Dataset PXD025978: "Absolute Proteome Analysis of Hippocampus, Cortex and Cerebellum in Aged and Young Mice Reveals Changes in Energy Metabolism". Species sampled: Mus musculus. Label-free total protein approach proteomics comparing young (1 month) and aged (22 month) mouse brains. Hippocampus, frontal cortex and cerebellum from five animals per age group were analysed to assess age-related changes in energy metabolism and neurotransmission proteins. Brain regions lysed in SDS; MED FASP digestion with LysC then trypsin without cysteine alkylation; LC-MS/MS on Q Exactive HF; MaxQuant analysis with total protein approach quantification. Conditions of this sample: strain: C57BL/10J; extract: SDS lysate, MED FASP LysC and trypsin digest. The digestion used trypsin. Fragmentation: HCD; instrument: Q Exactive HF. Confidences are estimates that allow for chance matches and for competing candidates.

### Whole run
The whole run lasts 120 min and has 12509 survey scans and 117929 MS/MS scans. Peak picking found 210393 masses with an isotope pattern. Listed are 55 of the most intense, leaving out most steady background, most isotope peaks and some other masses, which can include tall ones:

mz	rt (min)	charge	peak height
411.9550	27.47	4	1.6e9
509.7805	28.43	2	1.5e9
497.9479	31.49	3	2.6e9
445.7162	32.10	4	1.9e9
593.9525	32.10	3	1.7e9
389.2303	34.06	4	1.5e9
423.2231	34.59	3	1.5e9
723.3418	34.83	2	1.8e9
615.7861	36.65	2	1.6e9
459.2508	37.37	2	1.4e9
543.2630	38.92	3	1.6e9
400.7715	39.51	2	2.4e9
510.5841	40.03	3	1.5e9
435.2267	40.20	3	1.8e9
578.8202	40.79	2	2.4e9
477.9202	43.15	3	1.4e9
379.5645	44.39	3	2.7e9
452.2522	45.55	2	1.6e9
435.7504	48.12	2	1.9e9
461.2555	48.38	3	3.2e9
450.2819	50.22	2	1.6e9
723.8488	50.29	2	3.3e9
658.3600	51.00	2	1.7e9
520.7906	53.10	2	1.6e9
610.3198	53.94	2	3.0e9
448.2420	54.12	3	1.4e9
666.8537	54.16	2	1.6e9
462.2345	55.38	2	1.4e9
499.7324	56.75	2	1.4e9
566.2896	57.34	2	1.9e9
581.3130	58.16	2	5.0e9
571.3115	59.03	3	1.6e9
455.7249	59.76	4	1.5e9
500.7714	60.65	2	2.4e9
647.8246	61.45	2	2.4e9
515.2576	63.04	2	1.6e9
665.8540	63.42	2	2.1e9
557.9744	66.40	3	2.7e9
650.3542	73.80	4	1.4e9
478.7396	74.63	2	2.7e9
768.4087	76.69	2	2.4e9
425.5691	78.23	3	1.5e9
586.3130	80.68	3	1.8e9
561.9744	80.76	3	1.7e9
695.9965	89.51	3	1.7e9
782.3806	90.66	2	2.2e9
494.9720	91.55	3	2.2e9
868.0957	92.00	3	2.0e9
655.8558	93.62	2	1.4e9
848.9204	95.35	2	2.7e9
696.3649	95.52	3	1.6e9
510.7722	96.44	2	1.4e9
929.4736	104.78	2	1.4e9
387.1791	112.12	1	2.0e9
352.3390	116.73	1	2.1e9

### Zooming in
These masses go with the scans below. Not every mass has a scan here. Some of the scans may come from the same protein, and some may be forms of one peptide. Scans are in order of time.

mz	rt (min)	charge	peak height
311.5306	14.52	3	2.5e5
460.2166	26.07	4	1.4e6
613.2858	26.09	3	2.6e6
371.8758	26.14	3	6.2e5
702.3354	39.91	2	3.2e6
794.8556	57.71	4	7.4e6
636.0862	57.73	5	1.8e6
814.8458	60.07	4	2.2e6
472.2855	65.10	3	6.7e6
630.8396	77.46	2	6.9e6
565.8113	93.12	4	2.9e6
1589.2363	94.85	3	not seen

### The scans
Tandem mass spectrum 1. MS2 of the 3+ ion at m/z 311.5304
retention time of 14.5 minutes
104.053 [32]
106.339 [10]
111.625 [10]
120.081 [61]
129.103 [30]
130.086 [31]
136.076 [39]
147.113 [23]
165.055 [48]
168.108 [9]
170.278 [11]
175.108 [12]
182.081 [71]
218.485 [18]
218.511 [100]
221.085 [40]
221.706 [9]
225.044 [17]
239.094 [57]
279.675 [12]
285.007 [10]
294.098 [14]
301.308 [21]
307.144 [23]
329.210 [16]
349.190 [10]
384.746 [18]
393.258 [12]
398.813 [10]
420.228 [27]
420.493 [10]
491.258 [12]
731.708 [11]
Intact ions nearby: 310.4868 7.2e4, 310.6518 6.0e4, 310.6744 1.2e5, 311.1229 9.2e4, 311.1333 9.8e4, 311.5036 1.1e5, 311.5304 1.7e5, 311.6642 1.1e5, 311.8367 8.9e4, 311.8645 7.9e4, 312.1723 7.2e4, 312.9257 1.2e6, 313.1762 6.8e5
Fragment matches: no assignments
Best match: not identified

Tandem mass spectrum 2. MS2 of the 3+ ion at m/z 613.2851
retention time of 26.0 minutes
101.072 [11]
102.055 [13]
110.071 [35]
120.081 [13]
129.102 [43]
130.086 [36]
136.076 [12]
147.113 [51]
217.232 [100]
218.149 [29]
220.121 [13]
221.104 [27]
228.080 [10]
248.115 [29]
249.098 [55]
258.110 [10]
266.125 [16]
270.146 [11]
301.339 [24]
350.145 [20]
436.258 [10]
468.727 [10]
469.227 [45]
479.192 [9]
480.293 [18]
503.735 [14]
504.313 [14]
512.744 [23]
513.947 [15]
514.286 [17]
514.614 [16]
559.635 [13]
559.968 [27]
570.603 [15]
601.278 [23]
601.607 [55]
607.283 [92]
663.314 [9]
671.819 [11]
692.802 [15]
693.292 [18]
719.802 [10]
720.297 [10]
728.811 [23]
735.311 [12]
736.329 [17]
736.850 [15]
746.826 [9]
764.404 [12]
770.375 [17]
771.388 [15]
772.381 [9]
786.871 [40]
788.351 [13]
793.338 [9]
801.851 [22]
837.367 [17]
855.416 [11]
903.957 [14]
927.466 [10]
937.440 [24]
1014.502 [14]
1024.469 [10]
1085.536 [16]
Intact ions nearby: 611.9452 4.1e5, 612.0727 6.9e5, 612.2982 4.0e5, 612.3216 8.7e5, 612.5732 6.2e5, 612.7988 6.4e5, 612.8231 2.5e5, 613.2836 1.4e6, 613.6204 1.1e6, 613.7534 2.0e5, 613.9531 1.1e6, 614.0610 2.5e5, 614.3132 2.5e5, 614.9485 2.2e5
Fragment matches:
m/z 147.113: y1
m/z 218.149: y2
m/z 436.258: y4
m/z 764.404: y7
m/z 927.466: y8
m/z 1014.502: y9
m/z 1085.536: y10
m/z 671.819: y12 2+
m/z 786.871: y14 2+
m/z 570.603: y15 3+
m/z 266.125: b2
m/z 129.102: y1-H2O
m/z 130.086: y1-NH3
m/z 663.314: y12-NH3 2+
m/z 248.115: b2-H2O
m/z 249.098: b2-NH3
m/z 350.145: b3-NH3
m/z 479.192: b4-NH3
m/z 735.311: b6-H2O
m/z 692.802: b12-H2O 2+
m/z 693.292: b12-NH3 2+
m/z 728.811: b13-NH3 2+
m/z 801.851: b14-H2O 2+
m/z 837.367: b15-H2O 2+
m/z 101.072: a1
m/z 607.283: precursor-H2O 3+
m/z 258.110: int(EQ)
m/z 102.055: imm(E)
m/z 110.071: imm(H)
m/z 120.081: imm(F)
m/z 136.076: imm(Y)
Best match: QHTEQEASYGRDAFAK
ID confidence: 99%

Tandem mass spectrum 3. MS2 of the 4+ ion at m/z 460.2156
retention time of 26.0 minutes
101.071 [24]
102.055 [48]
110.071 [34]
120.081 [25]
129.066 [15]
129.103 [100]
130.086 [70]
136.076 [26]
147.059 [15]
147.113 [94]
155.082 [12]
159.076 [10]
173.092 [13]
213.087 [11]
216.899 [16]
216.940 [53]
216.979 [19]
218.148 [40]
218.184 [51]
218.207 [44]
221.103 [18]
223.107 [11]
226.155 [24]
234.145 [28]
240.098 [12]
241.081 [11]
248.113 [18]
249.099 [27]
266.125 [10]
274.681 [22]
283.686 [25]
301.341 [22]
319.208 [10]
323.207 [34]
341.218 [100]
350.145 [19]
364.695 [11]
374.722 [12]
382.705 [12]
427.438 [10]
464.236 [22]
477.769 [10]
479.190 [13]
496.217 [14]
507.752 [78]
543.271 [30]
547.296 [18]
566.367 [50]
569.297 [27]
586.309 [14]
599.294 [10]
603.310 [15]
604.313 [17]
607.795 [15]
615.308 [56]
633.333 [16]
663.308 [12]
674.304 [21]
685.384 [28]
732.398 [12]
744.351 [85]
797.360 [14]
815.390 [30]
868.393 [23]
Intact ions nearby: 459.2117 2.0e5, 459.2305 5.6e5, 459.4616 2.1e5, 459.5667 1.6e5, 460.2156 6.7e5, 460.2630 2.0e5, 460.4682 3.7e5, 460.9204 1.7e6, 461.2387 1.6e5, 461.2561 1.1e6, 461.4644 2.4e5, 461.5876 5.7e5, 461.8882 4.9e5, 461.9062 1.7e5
Same neutral mass as scan 2, in a different charge state and at about the same time. Shared peaks include that scan's b2, y1 and y2.
Fragment matches:
m/z 147.113: y1
m/z 218.148: y2
m/z 382.705: y7 2+
m/z 464.236: y8 2+
m/z 507.752: y9 2+
m/z 543.271: y10 2+
m/z 607.795: y11 2+
m/z 266.125: b2
m/z 496.217: b4
m/z 129.103: y1-H2O
m/z 130.086: y1-NH3
m/z 663.308: y12-NH3 2+
m/z 248.113: b2-H2O
m/z 249.099: b2-NH3
m/z 350.145: b3-NH3
m/z 479.190: b4-NH3
m/z 240.098: b4-NH3 2+
m/z 101.071: a1
m/z 102.055: imm(E)
m/z 110.071: imm(H)
m/z 120.081: imm(F)
m/z 136.076: imm(Y)
Best match: QHTEQEASYGRDAFAK
ID confidence: 99%
Likely also present: ERTLDEAPKPPK (3+, m/z 460.92): y3 341.218, y5 566.367, b5 615.308, b6 744.351, b7 815.390

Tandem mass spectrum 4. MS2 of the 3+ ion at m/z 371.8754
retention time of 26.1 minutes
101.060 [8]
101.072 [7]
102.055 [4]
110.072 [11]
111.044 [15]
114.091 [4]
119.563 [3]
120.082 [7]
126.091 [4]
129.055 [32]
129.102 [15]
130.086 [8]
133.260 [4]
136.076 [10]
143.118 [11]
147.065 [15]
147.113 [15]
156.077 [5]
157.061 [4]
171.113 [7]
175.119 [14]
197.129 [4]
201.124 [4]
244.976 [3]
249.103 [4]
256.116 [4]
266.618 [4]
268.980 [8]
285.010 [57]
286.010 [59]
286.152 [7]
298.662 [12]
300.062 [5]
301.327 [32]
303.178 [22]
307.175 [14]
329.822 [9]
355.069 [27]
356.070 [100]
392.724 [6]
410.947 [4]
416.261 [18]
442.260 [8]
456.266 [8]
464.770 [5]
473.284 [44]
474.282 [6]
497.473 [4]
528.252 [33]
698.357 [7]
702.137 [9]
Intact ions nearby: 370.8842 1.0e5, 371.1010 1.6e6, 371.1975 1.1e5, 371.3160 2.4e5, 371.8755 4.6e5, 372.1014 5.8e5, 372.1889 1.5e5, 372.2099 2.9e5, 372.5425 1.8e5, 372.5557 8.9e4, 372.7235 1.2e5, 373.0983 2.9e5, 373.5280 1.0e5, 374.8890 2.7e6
Fragment matches:
m/z 175.119: y1
m/z 303.178: y2
m/z 416.261: y3
m/z 473.284: y4
m/z 464.770: y8 2+
m/z 528.252: b5
m/z 698.357: b7
m/z 286.152: y2-NH3
m/z 256.116: b5-NH3 2+
m/z 101.072: imm(Q)
Best match: GQRADLGLQR
ID confidence: 99%

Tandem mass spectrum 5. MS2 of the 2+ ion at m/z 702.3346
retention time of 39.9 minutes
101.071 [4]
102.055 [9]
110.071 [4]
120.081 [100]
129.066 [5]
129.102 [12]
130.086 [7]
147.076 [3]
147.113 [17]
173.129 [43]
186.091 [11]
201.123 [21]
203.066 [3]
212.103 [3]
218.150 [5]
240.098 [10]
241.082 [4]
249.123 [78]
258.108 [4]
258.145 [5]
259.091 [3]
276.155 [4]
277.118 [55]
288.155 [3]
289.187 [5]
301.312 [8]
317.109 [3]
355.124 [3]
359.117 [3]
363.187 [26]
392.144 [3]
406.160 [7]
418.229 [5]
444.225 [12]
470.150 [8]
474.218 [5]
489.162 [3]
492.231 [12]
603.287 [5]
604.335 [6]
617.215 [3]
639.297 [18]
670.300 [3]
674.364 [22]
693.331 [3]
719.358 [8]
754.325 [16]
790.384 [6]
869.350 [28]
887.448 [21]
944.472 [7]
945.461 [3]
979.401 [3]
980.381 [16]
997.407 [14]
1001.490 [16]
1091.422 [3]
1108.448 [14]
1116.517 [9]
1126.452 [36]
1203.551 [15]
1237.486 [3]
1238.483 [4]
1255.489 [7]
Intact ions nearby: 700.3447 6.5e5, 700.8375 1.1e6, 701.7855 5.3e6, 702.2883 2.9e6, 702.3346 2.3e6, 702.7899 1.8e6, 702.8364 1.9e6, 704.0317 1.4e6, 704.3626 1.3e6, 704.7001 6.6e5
Fragment matches:
m/z 147.113: y1
m/z 218.150: y2
m/z 289.187: y3
m/z 418.229: y4
m/z 604.335: y6
m/z 719.358: y7
m/z 887.448: y9
m/z 444.225: y9 2+
m/z 944.472: y10
m/z 1001.490: y11
m/z 1116.517: y12
m/z 1203.551: y13
m/z 201.123: b2
m/z 288.155: b3
m/z 129.102: y1-H2O
m/z 130.086: y1-NH3
m/z 173.129: a2
m/z 693.331: precursor-H2O 2+
m/z 212.103: int(GGP)
m/z 317.109: int(SDGG)
m/z 102.055: imm(E)
Best match: SLSDGGPADSVEAAK
ID confidence: 99%

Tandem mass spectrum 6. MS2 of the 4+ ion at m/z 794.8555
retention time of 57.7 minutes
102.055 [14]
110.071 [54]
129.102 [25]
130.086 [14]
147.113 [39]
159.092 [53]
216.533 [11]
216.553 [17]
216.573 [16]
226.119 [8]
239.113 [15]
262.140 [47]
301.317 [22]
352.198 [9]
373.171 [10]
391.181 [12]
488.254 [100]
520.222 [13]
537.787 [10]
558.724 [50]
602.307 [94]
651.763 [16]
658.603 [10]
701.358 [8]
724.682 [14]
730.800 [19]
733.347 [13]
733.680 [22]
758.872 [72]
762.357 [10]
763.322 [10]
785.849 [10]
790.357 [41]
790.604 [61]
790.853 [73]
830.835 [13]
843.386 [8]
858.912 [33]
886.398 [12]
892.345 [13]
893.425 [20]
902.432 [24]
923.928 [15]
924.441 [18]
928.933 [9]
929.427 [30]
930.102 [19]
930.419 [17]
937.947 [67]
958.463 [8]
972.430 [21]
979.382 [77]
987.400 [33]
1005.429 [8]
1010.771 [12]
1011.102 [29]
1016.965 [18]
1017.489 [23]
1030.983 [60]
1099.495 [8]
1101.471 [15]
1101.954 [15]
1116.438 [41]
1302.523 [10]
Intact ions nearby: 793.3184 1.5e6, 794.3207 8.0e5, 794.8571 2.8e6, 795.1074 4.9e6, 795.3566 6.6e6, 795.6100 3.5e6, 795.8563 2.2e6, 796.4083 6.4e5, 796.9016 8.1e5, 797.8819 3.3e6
Fragment matches:
m/z 147.113: y1
m/z 262.140: y2
m/z 391.181: y3
m/z 520.222: y4
m/z 892.345: y7
m/z 979.382: y8
m/z 1116.438: y9
m/z 558.724: y9 2+
m/z 1302.523: y10
m/z 651.763: y10 2+
m/z 730.800: y12 2+
m/z 830.835: y14 2+
m/z 987.400: y17 2+
m/z 658.603: y17 3+
m/z 488.254: b8 2+
m/z 537.787: b9 2+
m/z 602.307: b10 2+
m/z 701.358: b12 2+
m/z 758.872: b13 2+
m/z 858.912: b15 2+
m/z 902.432: b16 2+
m/z 937.947: b17 2+
m/z 1030.983: b18 2+
m/z 733.347: b19 3+
m/z 762.357: b20 3+
m/z 843.386: b22 3+
m/z 886.398: b23 3+
m/z 972.430: b25 3+
m/z 1010.771: b26 3+
m/z 129.102: y1-H2O
m/z 130.086: y1-NH3
m/z 373.171: y3-H2O
m/z 958.463: b8-NH3
m/z 893.425: b16-H2O 2+
m/z 928.933: b17-H2O 2+
m/z 790.357: precursor-H2O 4+
m/z 790.604: precursor-NH3 4+
m/z 102.055: imm(E)
m/z 110.071: imm(H)
m/z 159.092: imm(W)
m/z 733.680: b19 3+ iso1
m/z 790.853: precursor-NH3 4+ iso1
m/z 1011.102: b26 3+ iso1
Best match: RREFITGDVEPTDAESAWHSENEEEDK
ID confidence: 99%

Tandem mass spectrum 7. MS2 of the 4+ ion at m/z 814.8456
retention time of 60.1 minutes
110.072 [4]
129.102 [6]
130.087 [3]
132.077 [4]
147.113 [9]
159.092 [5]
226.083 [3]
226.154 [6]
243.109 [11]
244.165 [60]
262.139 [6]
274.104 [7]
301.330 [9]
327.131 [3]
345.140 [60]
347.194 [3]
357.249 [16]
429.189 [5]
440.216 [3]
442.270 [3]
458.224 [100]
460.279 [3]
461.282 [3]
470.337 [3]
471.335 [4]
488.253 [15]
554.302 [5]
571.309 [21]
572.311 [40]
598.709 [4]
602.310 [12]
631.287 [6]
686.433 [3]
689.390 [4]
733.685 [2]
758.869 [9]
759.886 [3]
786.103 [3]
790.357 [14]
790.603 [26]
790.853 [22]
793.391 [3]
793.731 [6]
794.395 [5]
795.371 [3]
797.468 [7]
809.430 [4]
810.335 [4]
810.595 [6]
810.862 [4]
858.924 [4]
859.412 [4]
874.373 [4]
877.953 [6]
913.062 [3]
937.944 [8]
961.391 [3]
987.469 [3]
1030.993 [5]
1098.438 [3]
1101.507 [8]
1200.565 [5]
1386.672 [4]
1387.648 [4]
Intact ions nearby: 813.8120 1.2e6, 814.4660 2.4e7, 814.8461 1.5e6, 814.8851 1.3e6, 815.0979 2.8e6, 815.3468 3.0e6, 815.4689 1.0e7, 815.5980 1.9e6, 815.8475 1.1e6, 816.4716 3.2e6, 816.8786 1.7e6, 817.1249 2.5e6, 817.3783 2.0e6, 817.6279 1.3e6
Relative to scan 6, the neutral mass is about 79.96 Da heavier. The peaks in common include scan 6's b8 2+, b10 2+, b13 2+, b15 2+, b17 2+, b18 2+, y1 and y2. Moved by the same mass, divided by the ion's charge: that scan's b23 3+ to 913.062, y9 2+ to 598.709.
Fragment matches:
m/z 147.113: y1
m/z 262.139: y2
m/z 598.709: y9 2+
m/z 488.253: b8 2+
m/z 602.310: b10 2+
m/z 758.869: b13 2+
m/z 794.395: b14 2+
m/z 858.924: b15 2+
m/z 937.944: b17 2+
m/z 1030.993: b18 2+
m/z 913.062: b23 3+
m/z 129.102: y1-H2O
m/z 130.087: y1-NH3
m/z 961.391: y8-H3PO4
m/z 1098.438: y9-H3PO4
m/z 571.309: b4-H2O
m/z 790.357: precursor-H3PO4 4+
m/z 810.335: precursor-H2O 4+
m/z 810.595: precursor-NH3 4+
m/z 274.104: int(TGD)
m/z 110.072: imm(H)
m/z 159.092: imm(W)
m/z 790.603: precursor-H3PO4 4+ iso1
m/z 790.853: precursor-H3PO4 4+ iso2
Best match: RREFITGDVEPTDAESAWHS[+79.9663]ENEEEDK
ID confidence: 75%

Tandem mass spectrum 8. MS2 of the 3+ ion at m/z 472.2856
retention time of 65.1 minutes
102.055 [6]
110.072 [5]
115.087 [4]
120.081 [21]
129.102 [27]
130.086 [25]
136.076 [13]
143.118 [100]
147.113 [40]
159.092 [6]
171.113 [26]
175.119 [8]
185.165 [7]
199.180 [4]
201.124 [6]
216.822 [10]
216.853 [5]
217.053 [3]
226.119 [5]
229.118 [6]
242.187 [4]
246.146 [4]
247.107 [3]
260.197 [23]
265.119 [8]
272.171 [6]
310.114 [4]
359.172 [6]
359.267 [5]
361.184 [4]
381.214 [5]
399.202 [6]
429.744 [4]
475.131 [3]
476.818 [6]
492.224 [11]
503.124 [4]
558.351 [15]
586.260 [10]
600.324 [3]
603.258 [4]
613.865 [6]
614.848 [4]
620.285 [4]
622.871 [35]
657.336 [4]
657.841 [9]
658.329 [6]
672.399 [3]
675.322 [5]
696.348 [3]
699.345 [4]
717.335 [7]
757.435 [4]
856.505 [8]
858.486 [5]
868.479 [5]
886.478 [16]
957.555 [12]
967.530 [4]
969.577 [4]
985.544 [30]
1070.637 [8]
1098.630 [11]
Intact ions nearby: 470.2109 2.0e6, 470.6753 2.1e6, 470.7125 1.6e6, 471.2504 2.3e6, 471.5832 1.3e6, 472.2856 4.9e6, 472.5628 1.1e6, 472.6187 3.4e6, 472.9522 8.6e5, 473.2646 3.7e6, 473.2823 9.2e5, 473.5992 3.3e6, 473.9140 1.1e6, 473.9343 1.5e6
Fragment matches:
m/z 147.113: y1
m/z 260.197: y2
m/z 359.267: y3
m/z 476.818: y9 2+
m/z 558.351: y10 2+
m/z 622.871: y11 2+
m/z 672.399: y12 2+
m/z 171.113: b2
m/z 129.102: y1-H2O
m/z 130.086: y1-NH3
m/z 242.187: y2-H2O
m/z 613.865: y11-H2O 2+
m/z 143.118: a2
m/z 201.124: int(VE-CO)
m/z 229.118: int(VE)
m/z 102.055: imm(E)
m/z 136.076: imm(Y)
Best match: AVEYAVRGPIVLK
ID confidence: 99%

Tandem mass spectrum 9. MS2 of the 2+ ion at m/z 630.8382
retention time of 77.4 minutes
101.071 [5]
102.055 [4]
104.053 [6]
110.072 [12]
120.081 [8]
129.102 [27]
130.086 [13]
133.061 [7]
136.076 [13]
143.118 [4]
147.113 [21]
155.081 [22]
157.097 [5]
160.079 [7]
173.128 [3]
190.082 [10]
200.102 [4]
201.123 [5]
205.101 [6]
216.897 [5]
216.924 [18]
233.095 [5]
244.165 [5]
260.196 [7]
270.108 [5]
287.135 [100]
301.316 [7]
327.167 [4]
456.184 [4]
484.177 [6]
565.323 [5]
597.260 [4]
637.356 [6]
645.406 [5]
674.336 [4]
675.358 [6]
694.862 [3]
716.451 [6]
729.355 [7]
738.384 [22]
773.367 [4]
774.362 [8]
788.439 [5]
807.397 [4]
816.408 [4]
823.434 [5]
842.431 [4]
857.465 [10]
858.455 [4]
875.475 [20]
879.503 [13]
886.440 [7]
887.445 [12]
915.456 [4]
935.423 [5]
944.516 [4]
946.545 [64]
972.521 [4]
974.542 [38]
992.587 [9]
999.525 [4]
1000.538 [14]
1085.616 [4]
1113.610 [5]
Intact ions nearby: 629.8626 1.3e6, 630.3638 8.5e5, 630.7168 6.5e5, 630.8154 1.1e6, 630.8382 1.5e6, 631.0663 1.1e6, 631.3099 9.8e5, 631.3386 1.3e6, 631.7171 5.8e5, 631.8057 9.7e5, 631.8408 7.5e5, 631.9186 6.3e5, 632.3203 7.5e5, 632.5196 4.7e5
Fragment matches:
m/z 133.061: y1
m/z 190.082: y2
m/z 287.135: y3
m/z 675.358: b6
m/z 788.439: b7
m/z 875.475: b8
m/z 974.542: b9
m/z 270.108: y3-NH3
m/z 972.521: y10-H2O
m/z 857.465: b8-H2O
m/z 858.455: b8-NH3
m/z 946.545: a9
m/z 120.081: imm(F)
Best match: NRSGFILSVPGN
ID confidence: 99%

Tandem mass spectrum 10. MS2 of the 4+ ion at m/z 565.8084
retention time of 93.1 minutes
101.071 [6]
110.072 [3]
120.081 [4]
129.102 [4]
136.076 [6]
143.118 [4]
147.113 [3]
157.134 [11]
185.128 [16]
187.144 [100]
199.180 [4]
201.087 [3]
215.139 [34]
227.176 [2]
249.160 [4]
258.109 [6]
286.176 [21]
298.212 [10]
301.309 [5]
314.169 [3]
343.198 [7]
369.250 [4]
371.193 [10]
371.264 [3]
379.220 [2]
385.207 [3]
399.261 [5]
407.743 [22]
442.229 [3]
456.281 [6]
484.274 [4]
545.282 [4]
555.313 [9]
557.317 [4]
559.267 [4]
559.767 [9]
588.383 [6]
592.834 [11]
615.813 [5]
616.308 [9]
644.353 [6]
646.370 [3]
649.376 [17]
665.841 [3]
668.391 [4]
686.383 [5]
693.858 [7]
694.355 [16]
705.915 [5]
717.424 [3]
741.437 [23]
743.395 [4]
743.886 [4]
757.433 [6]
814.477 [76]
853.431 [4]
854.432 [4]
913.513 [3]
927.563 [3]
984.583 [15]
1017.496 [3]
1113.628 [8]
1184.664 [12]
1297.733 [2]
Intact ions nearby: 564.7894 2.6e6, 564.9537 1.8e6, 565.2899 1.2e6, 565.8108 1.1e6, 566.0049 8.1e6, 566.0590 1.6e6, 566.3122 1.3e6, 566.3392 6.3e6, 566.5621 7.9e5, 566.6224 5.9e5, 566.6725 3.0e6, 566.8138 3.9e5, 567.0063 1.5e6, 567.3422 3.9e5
Fragment matches:
m/z 147.113: y1
m/z 545.282: y4
m/z 644.353: y5
m/z 757.433: y6
m/z 379.220: y6 2+
m/z 286.176: y7 3+
m/z 913.513: y8
m/z 129.102: y1-H2O
m/z 314.169: y5-NH3 2+
m/z 559.267: b10-H2O 2+
m/z 559.767: b10-NH3 2+
m/z 615.813: b11-H2O 2+
m/z 616.308: b11-NH3 2+
m/z 665.841: b12-NH3 2+
m/z 693.858: b13-H2O 2+
m/z 694.355: b13-NH3 2+
m/z 743.395: b14-H2O 2+
m/z 743.886: b14-NH3 2+
m/z 101.071: a1
m/z 110.072: imm(H)
m/z 120.081: imm(F)
Best match: QPTHESRIGELVGVLVNHFK
ID confidence: 90%
Likely also present: TIAIIAEGIPEALTRK (3+, m/z 566.00): b2 215.139, b4 399.261, y5 588.383, y6 717.424, y7 814.477, y8 927.563, y9 984.583, y10 1113.628, y11 1184.664

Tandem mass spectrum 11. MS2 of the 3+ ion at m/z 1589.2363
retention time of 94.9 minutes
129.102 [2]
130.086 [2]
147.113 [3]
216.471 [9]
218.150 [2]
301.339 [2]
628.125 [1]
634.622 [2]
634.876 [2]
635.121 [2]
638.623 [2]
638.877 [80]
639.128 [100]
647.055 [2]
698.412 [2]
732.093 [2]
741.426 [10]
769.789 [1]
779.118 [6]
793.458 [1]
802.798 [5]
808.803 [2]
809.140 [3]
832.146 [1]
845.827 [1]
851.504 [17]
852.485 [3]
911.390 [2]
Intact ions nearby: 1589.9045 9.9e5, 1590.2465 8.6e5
Fragment matches: no assignments
Best match: unknown

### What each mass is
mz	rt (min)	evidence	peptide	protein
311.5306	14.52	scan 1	unassigned	-
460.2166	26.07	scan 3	QHTEQEASYGRDAFAK	Myo1d
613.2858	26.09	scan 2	QHTEQEASYGRDAFAK	Myo1d
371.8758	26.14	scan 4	GQRADLGLQR	Myo1d
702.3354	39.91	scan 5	SLSDGGPADSVEAAK	Nap1l4
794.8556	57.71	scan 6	RREFITGDVEPTDAESAWHSENEEEDK	Nap1l4
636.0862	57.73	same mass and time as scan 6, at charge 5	RREFITGDVEPTDAESAWHSENEEEDK	Nap1l4
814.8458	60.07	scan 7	RREFITGDVEPTDAESAWHS[+79.9663]ENEEEDK (uncertain)	Nap1l4, if the peptide is right
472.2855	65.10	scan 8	AVEYAVRGPIVLK	Gpt2
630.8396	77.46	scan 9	NRSGFILSVPGN	Myo1d
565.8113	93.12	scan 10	QPTHESRIGELVGVLVNHFK	Myo1d
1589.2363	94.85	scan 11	unassigned	-

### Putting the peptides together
- Scans 2, 3, 4, 9 and 10: 4 peptides of Unconventional myosin-Id (Myo1d, Q5SYD0). These scans cover residues 330-345, 812-821, 935-954 and 995-1006 of its 1006 residues.
- Scans 5 and 6: 2 peptides of Nucleosome assembly protein 1-like 4 (Nap1l4, Q78ZA7). These scans cover residues 5-19 and 106-132 of its 375 residues. Scan 7 may belong here too.